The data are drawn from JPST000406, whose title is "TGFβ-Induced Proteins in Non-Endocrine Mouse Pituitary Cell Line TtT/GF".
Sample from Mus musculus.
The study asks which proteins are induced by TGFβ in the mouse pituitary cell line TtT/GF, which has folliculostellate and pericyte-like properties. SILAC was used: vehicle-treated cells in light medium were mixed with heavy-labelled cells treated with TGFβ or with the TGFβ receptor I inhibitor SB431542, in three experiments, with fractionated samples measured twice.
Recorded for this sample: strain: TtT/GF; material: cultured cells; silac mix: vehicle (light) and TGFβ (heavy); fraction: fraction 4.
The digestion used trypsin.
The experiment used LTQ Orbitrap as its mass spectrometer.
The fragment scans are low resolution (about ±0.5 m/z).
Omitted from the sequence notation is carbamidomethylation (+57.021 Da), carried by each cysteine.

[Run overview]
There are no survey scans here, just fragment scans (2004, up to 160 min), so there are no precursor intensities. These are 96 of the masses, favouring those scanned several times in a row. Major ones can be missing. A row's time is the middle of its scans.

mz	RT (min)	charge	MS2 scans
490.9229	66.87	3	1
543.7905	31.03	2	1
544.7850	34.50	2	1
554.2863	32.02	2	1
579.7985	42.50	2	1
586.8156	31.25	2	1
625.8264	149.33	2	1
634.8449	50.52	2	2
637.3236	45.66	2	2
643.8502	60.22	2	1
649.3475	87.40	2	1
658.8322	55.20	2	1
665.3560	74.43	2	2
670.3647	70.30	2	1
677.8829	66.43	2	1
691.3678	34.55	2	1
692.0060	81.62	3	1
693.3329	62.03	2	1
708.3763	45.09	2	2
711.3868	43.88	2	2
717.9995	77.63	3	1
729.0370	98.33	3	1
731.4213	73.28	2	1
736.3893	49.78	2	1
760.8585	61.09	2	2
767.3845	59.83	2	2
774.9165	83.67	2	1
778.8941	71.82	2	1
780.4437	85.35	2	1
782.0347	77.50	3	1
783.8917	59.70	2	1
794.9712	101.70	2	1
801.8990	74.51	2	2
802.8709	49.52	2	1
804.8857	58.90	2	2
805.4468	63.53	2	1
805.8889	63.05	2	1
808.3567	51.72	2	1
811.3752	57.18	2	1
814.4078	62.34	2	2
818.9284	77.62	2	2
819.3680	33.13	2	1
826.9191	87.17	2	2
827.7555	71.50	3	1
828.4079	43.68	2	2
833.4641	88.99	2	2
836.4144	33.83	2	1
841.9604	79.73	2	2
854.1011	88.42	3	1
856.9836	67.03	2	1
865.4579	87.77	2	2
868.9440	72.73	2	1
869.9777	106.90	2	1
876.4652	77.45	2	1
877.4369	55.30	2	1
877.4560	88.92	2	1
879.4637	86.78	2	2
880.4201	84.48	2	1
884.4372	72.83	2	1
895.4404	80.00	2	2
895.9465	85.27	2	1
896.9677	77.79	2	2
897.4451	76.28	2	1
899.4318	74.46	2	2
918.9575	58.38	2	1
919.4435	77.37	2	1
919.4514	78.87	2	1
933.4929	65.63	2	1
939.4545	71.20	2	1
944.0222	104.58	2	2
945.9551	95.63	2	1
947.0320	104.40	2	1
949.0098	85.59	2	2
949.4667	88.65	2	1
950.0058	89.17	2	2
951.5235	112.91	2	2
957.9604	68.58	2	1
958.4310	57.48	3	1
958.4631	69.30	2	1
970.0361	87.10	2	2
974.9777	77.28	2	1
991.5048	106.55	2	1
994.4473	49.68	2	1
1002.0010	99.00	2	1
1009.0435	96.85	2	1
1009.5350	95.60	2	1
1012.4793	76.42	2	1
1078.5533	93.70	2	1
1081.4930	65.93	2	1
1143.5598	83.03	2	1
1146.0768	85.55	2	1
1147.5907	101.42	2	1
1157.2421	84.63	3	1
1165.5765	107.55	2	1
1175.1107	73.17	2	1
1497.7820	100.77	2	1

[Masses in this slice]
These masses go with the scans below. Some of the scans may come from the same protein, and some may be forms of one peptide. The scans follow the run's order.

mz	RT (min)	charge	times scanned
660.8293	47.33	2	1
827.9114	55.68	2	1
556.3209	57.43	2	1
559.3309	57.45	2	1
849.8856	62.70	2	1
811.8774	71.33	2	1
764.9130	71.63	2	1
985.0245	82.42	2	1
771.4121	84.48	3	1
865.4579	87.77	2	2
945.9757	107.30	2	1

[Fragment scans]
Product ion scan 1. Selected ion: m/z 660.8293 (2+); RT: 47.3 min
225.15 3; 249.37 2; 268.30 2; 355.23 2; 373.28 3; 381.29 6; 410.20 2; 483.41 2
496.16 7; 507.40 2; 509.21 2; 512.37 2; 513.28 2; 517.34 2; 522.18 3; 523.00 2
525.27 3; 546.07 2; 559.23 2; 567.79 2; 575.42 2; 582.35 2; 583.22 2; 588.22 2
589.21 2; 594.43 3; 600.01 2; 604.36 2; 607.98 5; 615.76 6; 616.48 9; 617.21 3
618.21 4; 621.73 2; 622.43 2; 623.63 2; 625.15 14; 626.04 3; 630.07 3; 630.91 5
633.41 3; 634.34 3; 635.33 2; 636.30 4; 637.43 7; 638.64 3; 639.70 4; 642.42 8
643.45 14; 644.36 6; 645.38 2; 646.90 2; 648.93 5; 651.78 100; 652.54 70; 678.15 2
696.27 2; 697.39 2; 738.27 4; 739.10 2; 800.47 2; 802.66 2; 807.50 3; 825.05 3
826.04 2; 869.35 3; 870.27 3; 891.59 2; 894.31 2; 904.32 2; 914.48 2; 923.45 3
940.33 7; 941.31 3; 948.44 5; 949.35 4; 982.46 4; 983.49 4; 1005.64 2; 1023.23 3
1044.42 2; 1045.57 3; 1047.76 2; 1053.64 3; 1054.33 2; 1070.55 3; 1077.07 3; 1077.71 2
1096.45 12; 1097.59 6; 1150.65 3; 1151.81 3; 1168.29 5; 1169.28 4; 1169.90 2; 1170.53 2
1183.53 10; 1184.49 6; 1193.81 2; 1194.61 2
Peak identities:
381.29	y_3
496.16	y_4
625.15	y_5
738.27	y_6
869.35	y_7
982.46	y_8
1096.45	y_9
1183.53	y_10
225.15	b_2
696.27	b_6
940.33	b_8
651.78	p-H2O++
626.04	y_5 M+1
739.10	y_6 M+1
941.31	b_8 M+1
1097.59	y_9 M+1
1184.49	y_10 M+1
First choice: HSNLMLEDLDK(+6.02) (near certain)

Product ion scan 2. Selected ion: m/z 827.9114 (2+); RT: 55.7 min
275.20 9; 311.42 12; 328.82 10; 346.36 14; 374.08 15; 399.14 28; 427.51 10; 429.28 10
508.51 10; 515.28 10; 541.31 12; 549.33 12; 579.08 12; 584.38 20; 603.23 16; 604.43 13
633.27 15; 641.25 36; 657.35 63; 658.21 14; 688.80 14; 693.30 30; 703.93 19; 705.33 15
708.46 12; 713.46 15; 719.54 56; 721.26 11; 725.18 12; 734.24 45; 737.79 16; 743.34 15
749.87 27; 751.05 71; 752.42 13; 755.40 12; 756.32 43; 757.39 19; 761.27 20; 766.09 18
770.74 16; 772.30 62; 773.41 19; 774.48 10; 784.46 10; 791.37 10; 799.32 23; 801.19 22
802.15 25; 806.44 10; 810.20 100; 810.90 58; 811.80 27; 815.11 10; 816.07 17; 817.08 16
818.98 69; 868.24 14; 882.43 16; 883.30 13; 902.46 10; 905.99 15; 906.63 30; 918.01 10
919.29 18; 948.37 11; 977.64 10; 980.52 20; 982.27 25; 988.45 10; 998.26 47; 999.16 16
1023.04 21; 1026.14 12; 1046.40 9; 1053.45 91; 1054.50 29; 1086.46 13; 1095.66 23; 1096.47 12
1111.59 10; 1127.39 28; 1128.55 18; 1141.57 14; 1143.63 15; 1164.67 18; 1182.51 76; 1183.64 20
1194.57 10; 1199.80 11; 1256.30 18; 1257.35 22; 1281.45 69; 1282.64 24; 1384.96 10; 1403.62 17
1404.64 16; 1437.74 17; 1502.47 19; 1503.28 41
Peak identities:
399.14	y_3
657.35	y_5
772.30	y_6
1053.45	y_8
1182.51	y_9
1281.45	y_10
641.25	y_10++
1437.74	y_12
719.54	y_12++
799.32	y_13++
374.08	b_4
998.26	b_9
1127.39	b_10
1403.62	b_12
818.98	p-H2O++
658.21	y_5 M+1
773.41	y_6 M+1
999.16	b_9 M+1
1054.50	y_8 M+1
1128.55	b_10 M+1
1183.64	y_9 M+1
1282.64	y_10 M+1
1404.64	b_12 M+1
First choice: GCGVVEFK(+6.02)DEEFVK(+6.02) (near certain)

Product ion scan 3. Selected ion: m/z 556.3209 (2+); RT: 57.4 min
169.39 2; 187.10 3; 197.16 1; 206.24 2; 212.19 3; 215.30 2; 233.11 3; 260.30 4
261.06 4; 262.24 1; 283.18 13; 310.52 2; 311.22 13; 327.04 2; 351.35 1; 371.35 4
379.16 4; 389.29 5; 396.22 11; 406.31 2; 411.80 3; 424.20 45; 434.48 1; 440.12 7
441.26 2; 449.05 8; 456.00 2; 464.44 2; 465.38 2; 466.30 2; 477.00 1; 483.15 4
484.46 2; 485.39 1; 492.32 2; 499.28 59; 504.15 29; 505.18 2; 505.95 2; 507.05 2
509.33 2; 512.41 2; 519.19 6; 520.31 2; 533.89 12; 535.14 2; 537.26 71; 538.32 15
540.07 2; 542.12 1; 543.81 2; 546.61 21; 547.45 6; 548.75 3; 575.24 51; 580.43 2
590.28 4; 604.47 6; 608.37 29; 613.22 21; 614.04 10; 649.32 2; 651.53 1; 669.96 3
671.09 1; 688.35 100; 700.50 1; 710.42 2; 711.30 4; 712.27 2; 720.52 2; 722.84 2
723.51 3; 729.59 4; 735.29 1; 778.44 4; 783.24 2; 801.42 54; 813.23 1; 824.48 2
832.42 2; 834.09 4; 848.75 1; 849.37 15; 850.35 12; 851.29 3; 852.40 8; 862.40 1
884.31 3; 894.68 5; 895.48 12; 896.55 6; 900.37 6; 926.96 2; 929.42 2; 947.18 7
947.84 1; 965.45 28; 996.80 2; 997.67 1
Peak identities:
260.30	y_2
389.29	y_3
504.15	y_4
575.24	y_5
688.35	y_6
801.42	y_7
499.28	y_9++
212.19	b_3
311.22	b_4
424.20	b_5
537.26	b_6
608.37	b_7
723.51	b_8
852.40	b_9
965.45	b_10
590.28	b_7-H2O
283.18	a_4
396.22	a_5
509.33	a_6
505.18	y_4 M+1
538.32	b_6 M+1
First choice: GGPVILADEIK (near certain)

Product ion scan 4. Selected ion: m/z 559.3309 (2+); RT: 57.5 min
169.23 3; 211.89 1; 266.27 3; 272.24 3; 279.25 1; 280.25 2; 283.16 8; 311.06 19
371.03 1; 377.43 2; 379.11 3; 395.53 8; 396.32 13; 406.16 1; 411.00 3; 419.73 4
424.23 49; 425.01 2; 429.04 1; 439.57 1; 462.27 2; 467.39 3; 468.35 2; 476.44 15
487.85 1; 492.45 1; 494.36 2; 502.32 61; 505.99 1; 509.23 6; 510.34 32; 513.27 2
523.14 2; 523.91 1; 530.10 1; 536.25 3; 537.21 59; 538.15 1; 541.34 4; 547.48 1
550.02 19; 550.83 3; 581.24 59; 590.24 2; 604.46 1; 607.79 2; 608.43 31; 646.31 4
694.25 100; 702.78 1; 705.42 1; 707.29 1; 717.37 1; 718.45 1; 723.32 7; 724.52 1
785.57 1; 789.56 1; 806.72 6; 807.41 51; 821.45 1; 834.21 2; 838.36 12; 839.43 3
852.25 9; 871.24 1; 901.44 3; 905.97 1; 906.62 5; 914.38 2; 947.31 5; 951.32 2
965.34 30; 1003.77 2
Compared with scan 3, this peptide measures about 6.02 Da heavier. Shared peaks include scan 3's b_4, b_5, b_6, b_7, b_8, b_9 and b_10. Moved by the same mass: scan 3's y_2 to 266.27, y_4 to 510.34, y_5 to 581.24, y_6 to 694.25, y_7 to 807.41.
Peak identities:
266.27	y_2
510.34	y_4
581.24	y_5
694.25	y_6
807.41	y_7
906.62	y_8
502.32	y_9++
311.06	b_4
424.23	b_5
537.21	b_6
608.43	b_7
723.32	b_8
852.25	b_9
965.34	b_10
947.31	b_10-H2O
283.16	a_4
509.23	a_6
550.02	p-H2O++
538.15	b_6 M+1
724.52	b_8 M+1
First choice: GGPVILADEIK(+6.02) (near certain)

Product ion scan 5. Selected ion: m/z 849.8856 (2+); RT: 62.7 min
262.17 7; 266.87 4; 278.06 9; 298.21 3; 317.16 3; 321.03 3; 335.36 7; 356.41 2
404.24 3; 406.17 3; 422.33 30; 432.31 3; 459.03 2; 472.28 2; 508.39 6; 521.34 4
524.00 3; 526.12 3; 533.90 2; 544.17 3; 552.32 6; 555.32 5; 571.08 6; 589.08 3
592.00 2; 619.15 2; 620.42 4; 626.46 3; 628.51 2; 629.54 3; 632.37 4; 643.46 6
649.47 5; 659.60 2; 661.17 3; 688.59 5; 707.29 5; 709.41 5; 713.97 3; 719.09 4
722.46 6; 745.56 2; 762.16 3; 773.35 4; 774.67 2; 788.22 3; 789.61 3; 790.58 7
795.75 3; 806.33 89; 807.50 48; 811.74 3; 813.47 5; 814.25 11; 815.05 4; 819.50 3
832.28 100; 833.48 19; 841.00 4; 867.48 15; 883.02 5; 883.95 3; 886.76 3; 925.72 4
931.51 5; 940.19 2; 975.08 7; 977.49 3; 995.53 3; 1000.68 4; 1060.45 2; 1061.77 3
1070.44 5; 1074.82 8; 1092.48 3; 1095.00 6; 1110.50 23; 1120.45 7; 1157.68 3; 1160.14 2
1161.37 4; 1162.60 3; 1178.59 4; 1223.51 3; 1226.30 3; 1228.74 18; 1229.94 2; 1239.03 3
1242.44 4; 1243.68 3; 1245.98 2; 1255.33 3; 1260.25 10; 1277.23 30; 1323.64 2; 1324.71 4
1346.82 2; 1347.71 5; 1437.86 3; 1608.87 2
Peak identities:
335.36	y_3
422.33	y_4
521.34	y_5
867.48	y_7
1110.50	y_9
1324.71	y_11
1437.86	y_12
262.17	b_2
832.28	b_7
1178.59	b_9
404.24	y_4-H2O
1092.48	y_9-H2O
472.28	b_4-H2O
814.25	b_7-H2O
815.05	b_7-H2O M+1
833.48	b_7 M+1
First choice: TCIDVNECWVSPGR(+6.02) (near certain)

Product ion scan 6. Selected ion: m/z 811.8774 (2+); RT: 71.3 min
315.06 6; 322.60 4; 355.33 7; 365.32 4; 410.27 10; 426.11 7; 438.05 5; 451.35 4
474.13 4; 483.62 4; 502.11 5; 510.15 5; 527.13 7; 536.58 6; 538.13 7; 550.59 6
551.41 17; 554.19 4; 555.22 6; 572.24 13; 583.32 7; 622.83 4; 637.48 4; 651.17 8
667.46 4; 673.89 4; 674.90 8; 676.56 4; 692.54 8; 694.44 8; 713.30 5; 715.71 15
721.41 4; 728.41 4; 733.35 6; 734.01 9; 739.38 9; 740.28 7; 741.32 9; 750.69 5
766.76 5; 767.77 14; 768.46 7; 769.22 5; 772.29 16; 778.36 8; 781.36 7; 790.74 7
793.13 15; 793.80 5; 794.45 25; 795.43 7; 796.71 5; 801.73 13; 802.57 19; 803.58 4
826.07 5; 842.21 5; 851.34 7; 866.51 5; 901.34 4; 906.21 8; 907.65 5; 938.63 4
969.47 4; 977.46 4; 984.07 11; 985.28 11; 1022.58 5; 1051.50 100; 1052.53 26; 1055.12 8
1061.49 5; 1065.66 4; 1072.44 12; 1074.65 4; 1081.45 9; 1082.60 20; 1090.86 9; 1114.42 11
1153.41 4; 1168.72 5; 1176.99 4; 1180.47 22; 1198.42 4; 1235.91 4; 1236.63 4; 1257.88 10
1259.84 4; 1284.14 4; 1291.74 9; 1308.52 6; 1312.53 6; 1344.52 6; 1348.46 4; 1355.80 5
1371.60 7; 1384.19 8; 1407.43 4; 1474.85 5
Peak identities:
365.32	y_3
551.41	y_4
794.45	y_6
1051.50	y_8
1180.47	y_9
315.06	b_3
572.24	b_5
1072.44	b_9
1371.60	b_11
426.11	b_4-NH3
554.19	b_5-H2O
555.22	b_5-NH3
795.43	y_6 M+1
1052.53	y_8 M+1
First choice: ANEQEPCGWWLAR(+6.02) (near certain)

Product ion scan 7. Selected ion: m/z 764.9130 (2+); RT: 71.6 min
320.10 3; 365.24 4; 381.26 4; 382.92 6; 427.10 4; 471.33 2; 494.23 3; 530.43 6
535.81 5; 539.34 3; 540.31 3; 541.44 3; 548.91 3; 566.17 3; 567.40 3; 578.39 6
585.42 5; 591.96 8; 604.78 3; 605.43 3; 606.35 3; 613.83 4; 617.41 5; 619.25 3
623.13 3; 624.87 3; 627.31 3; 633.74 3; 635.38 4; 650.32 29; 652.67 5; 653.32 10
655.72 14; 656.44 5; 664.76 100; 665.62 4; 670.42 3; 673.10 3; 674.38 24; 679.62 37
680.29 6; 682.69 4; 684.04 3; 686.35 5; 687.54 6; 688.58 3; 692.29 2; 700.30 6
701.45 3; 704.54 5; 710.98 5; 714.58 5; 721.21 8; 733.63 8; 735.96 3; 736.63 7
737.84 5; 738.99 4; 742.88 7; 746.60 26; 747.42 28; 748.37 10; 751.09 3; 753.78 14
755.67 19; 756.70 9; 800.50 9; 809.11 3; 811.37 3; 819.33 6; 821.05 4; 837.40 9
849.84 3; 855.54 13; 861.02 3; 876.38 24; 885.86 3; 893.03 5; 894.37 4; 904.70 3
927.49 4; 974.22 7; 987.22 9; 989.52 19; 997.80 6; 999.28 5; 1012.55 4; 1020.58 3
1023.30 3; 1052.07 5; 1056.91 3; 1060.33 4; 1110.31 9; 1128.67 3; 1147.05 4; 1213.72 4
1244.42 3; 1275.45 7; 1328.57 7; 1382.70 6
Peak identities:
617.41	y_5
674.38	y_6
876.38	y_8
989.52	y_9
664.76	y_12++
427.10	b_4
540.31	b_5
653.32	b_6
855.54	b_8
365.24	y_3-H2O
635.38	b_6-H2O
837.40	b_8-H2O
894.37	b_9-H2O
755.67	p-H2O++
First choice: LSPELLTTGSFETK(+6.02) (near certain)

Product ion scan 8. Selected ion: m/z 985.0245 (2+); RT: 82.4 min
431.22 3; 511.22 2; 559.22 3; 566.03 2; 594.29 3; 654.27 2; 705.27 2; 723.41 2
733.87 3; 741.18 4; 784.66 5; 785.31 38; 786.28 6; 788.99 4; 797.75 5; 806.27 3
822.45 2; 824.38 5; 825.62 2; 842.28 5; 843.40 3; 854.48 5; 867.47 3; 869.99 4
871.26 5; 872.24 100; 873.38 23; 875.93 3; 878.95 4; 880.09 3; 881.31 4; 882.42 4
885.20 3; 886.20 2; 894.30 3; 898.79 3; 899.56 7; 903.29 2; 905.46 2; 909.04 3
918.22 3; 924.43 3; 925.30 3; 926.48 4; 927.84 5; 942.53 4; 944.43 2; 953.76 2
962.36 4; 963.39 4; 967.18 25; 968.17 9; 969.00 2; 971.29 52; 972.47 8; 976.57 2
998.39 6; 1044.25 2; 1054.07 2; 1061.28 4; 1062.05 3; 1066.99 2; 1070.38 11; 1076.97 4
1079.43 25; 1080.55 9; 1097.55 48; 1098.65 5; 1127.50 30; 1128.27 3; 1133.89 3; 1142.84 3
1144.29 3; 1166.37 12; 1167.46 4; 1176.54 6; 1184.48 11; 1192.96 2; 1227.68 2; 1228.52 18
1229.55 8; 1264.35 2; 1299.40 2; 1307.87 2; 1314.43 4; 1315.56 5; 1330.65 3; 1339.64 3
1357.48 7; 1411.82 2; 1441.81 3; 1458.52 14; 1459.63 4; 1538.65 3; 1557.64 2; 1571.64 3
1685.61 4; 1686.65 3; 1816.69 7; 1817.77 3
Peak identities:
431.22	y_3
559.22	y_4
785.31	y_6
872.24	y_7
971.29	y_8
1070.38	y_9
1127.50	y_10
1228.52	y_11
1357.48	y_12
1458.52	y_13
1571.64	y_14
511.22	b_5
741.18	b_7
842.28	b_8
998.39	b_10
1097.55	b_11
1184.48	b_12
1538.65	b_15
1816.69	b_17
594.29	b_6-H2O
824.38	b_8-H2O
881.31	b_9-H2O
1079.43	b_11-H2O
1166.37	b_12-H2O
843.40	b_8 M+1
873.38	y_7 M+1
972.47	y_8 M+1
1080.55	b_11-H2O M+1
1098.65	b_11 M+1
1229.55	y_11 M+1
1459.63	y_13 M+1
1817.77	b_17 M+1
First choice: VLGQLTETGVVSPEQFMK(+6.02) (near certain)

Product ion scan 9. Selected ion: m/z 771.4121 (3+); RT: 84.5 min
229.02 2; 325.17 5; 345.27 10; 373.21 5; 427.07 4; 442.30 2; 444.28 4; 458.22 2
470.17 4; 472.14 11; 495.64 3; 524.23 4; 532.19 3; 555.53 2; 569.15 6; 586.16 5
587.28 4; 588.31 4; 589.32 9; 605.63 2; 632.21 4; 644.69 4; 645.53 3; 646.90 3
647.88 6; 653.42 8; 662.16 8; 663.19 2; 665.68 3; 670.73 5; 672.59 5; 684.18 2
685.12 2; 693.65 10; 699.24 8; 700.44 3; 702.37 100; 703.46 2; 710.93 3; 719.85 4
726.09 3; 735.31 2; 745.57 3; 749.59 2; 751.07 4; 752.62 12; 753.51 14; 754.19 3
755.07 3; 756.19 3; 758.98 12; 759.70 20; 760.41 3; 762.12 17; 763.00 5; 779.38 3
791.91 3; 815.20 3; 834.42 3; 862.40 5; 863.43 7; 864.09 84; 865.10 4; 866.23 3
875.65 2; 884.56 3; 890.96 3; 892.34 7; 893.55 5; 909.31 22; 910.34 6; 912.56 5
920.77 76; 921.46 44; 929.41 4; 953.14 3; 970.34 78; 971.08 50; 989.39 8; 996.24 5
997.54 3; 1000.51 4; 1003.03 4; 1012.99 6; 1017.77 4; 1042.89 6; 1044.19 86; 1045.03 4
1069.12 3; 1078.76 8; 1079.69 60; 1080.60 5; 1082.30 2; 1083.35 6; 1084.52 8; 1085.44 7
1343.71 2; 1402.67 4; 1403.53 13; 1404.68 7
Peak identities:
929.41	y_7
589.32	y_9++
1403.53	y_11
702.37	y_11++
758.98	y_12++
864.09	y_14++
920.77	y_15++
970.34	y_16++
1044.19	y_17++
1079.69	y_18++
752.62	y_19+++
472.14	b_5
586.16	b_6
909.31	b_9
569.15	b_6-NH3
989.39	b_10-NH3
693.65	y_11-H2O++ or y_11-NH3++
910.34	b_9 M+1
1404.68	y_11 M+1
First choice: GPAFVNPLIPENK(+6.02)EEEELFK(+6.02) (near certain)

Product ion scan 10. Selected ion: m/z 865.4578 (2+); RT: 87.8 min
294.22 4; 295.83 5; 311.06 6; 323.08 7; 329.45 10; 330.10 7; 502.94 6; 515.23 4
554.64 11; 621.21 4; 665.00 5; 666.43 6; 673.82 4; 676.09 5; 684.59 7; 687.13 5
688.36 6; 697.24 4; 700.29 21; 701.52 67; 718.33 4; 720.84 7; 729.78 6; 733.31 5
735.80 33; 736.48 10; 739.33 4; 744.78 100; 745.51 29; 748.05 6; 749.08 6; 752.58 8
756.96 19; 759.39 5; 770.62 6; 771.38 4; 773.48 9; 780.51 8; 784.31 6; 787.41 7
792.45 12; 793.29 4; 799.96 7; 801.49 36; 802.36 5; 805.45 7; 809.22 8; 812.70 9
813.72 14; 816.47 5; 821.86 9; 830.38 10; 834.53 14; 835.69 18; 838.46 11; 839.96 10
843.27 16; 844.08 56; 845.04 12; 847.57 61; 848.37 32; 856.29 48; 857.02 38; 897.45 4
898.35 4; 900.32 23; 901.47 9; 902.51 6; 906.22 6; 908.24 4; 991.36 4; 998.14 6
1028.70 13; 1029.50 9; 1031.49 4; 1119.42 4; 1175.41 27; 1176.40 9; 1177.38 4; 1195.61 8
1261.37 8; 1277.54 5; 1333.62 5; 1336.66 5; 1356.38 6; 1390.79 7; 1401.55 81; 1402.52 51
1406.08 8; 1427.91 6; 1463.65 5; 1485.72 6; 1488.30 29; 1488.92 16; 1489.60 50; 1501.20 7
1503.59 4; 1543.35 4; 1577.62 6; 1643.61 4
Peak identities:
323.08	y_3
700.29	y_6
1175.41	y_10
1401.55	y_12
701.52	y_12++
744.78	y_13++
809.22	y_14++
830.38	b_7
1577.62	b_14
735.80	y_13-H2O++
311.06	b_3-H2O
1261.37	b_11-NH3
900.32	y_8 or b_8-NH3
856.29	p-H2O++
1176.40	y_10 M+1
1402.52	y_12 M+1
First choice: LQSPEFQSLFTEGLK(+6.02) (near certain)

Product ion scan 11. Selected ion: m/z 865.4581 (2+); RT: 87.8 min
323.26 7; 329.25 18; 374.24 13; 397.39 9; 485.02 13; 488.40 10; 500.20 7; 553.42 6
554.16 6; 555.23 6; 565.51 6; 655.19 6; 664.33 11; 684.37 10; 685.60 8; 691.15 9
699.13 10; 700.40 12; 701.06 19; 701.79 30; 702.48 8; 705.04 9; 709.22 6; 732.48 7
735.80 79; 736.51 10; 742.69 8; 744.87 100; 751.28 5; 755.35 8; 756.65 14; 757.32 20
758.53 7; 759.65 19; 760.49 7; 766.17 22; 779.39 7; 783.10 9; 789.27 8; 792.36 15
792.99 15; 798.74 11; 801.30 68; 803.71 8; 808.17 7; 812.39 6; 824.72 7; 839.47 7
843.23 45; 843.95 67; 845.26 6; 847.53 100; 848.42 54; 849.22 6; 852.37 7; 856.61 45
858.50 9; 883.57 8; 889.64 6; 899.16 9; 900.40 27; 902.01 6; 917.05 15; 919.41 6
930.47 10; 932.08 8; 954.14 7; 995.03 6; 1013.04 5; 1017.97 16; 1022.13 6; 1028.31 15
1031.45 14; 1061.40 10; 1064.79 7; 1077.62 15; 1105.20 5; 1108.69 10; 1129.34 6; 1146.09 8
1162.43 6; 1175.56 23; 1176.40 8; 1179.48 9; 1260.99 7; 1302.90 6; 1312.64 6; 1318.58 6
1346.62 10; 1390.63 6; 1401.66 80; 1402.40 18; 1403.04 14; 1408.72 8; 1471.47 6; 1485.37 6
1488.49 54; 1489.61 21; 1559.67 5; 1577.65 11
The same precursor as scan 10 and at about the same time. Recurring here: that scan's b_14, y_3, y_6, y_10, y_12, y_12++ and y_13++.
Peak identities:
323.26	y_3
553.42	y_5
700.40	y_6
900.40	y_8
1028.31	y_9
1175.56	y_10
1401.66	y_12
701.79	y_12++
1488.49	y_13
744.87	y_13++
329.25	b_3
555.23	b_5
1577.65	b_14
735.80	y_13-H2O++
684.37	b_6-H2O
812.39	b_7-H2O
1390.63	b_12-NH3
1559.67	b_14-H2O
856.61	p-H2O++
1176.40	y_10 M+1
1489.61	y_13 M+1
First choice: LQSPEFQSLFTEGLK(+6.02) (near certain)

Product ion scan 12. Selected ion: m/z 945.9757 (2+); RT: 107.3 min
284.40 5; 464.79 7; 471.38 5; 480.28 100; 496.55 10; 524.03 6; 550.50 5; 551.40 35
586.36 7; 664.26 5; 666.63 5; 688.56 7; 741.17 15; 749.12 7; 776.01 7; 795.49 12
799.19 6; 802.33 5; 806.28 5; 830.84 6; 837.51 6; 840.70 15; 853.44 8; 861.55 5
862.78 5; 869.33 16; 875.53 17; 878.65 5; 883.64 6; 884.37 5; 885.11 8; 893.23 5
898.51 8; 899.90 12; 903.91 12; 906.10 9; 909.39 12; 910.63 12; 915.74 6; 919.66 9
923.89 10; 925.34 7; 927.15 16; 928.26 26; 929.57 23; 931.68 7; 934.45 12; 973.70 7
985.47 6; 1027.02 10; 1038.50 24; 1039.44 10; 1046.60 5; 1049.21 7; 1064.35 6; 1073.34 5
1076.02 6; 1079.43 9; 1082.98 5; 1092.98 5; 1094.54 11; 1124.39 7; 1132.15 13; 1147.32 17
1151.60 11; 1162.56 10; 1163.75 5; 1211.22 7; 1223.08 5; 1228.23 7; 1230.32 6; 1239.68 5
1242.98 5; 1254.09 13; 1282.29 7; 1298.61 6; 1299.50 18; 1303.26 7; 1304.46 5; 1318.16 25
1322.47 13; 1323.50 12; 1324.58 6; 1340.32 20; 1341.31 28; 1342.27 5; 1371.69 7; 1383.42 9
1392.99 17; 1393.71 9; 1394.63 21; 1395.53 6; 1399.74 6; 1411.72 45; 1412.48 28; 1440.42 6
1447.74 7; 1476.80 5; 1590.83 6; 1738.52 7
Peak identities:
480.28	y_4
551.40	y_5
664.26	y_6
795.49	y_7
1038.50	y_9
1151.60	y_10
1298.61	y_11
1399.74	y_12
853.44	b_8
1411.72	b_13
1079.43	b_10-NH3
1322.47	b_12-H2O
1393.71	b_13-H2O
1394.63	b_13-NH3
1590.83	b_15-NH3
1039.44	y_9 M+1
1323.50	b_12-H2O M+1
1395.53	b_13-NH3 M+1
First choice: AGFSETFLNEMIAPVMK(+6.02) (near certain)

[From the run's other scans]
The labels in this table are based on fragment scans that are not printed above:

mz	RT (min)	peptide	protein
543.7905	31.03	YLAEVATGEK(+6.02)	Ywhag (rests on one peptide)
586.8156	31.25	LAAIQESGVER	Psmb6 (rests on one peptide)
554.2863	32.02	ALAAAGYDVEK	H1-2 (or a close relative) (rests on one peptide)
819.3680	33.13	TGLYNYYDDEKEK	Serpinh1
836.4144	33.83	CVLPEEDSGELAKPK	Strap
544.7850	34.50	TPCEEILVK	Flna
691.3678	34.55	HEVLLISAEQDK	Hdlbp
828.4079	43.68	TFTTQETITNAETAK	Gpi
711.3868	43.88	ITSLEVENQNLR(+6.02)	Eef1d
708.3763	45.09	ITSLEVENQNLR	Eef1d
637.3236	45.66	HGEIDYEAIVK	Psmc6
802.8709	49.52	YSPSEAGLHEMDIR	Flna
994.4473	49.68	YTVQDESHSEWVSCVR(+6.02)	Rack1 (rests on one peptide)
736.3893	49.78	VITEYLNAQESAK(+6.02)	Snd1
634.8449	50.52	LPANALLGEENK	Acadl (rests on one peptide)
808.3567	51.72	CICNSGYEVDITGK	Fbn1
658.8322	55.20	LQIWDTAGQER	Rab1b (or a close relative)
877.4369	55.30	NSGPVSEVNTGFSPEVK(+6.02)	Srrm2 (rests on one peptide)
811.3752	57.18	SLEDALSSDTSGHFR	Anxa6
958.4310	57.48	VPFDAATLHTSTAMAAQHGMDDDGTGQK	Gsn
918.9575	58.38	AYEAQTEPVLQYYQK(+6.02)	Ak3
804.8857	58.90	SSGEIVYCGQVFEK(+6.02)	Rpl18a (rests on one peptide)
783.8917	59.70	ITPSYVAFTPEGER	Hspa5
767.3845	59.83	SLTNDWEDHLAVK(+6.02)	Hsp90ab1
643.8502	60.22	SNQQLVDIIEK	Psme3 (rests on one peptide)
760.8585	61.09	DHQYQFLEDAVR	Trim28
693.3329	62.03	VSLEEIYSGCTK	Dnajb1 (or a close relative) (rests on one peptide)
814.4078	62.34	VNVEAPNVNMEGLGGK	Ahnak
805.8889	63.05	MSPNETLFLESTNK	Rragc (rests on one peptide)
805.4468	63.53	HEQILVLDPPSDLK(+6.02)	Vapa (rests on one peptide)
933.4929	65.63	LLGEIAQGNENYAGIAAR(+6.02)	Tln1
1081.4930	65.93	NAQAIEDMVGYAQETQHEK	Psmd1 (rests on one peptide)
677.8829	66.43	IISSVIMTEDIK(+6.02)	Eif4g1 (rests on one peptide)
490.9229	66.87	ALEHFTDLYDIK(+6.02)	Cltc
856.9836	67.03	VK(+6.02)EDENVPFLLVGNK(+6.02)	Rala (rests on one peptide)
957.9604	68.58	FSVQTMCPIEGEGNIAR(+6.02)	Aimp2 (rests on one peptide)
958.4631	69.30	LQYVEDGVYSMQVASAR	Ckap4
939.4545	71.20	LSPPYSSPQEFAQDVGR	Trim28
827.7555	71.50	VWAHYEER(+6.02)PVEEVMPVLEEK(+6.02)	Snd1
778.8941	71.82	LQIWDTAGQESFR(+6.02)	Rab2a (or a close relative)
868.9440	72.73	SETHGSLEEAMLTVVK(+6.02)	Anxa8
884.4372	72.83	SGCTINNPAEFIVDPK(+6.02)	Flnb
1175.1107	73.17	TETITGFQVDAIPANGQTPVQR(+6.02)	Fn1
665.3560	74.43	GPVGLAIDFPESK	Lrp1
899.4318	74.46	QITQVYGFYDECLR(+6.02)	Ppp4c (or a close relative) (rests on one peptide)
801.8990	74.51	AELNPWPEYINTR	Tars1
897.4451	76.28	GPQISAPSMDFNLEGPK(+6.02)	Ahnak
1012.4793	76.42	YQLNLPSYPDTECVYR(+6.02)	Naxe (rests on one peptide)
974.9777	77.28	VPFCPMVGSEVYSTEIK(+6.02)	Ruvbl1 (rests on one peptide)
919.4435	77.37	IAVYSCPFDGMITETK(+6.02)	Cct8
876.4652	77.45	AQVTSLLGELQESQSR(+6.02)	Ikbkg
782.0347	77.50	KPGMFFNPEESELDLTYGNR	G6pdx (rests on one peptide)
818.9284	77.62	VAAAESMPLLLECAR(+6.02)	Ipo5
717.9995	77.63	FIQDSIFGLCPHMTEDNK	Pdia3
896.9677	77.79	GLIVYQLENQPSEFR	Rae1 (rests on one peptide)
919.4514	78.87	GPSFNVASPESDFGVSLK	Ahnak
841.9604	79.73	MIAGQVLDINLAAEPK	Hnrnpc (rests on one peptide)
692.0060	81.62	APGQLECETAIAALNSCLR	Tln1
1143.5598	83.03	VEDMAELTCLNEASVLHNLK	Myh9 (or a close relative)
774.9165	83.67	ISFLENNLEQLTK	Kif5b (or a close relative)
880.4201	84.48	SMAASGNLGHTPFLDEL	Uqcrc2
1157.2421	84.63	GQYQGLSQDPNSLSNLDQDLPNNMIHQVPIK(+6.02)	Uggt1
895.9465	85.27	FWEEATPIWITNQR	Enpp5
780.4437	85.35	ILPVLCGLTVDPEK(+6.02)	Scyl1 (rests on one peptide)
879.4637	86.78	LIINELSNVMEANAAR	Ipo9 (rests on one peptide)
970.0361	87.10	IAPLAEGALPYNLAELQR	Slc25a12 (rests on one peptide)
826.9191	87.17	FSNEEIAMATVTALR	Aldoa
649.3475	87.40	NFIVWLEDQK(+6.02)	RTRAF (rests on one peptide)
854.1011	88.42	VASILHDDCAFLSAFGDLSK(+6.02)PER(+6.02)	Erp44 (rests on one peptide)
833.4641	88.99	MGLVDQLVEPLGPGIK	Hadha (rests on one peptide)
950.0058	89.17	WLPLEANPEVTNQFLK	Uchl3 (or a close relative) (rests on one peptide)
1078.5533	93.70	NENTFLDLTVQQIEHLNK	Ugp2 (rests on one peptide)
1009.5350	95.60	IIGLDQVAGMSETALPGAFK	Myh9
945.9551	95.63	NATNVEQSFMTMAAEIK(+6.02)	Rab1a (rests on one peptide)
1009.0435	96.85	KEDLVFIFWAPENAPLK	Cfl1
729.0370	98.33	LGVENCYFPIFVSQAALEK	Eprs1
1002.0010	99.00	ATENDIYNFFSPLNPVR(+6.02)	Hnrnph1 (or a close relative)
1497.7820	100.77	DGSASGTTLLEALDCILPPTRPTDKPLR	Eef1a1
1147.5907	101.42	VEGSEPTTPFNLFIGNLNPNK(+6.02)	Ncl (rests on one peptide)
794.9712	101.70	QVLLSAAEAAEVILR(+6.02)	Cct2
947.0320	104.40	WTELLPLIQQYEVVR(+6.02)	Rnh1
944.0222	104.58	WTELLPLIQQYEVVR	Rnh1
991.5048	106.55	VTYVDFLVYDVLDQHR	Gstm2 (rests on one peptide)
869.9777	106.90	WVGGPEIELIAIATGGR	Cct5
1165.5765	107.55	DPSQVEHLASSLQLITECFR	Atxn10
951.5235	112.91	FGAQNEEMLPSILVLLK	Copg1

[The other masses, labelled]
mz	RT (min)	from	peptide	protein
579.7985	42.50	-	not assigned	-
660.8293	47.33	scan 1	HSNLMLEDLDK(+6.02)	Epb41l2 (or a close relative)
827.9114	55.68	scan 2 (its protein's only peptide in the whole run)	GCGVVEFK(+6.02)DEEFVK(+6.02)	Myef2 (rests on one peptide)
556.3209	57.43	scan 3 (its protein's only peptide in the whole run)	GGPVILADEIK	Arfip1 (rests on one peptide)
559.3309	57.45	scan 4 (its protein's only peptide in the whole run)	GGPVILADEIK(+6.02)	Arfip1 (rests on one peptide)
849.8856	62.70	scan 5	TCIDVNECWVSPGR(+6.02)	Fbln2
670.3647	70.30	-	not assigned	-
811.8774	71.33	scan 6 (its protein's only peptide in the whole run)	ANEQEPCGWWLAR(+6.02)	Fxr2 (rests on one peptide)
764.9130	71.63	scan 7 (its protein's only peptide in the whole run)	LSPELLTTGSFETK(+6.02)	Hk2 (rests on one peptide)
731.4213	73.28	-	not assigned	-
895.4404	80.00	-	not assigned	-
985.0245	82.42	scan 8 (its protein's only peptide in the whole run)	VLGQLTETGVVSPEQFMK(+6.02)	Gnpnat1 (rests on one peptide)
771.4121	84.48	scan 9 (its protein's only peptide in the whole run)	GPAFVNPLIPENK(+6.02)EEEELFK(+6.02)	Acot9 (rests on one peptide)
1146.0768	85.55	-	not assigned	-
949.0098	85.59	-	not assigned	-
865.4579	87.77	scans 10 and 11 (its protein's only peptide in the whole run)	LQSPEFQSLFTEGLK(+6.02)	Trnt1 (rests on one peptide)
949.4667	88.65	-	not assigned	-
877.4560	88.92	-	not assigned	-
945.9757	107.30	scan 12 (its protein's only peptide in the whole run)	AGFSETFLNEMIAPVMK(+6.02)	Pcyox1 (rests on one peptide)
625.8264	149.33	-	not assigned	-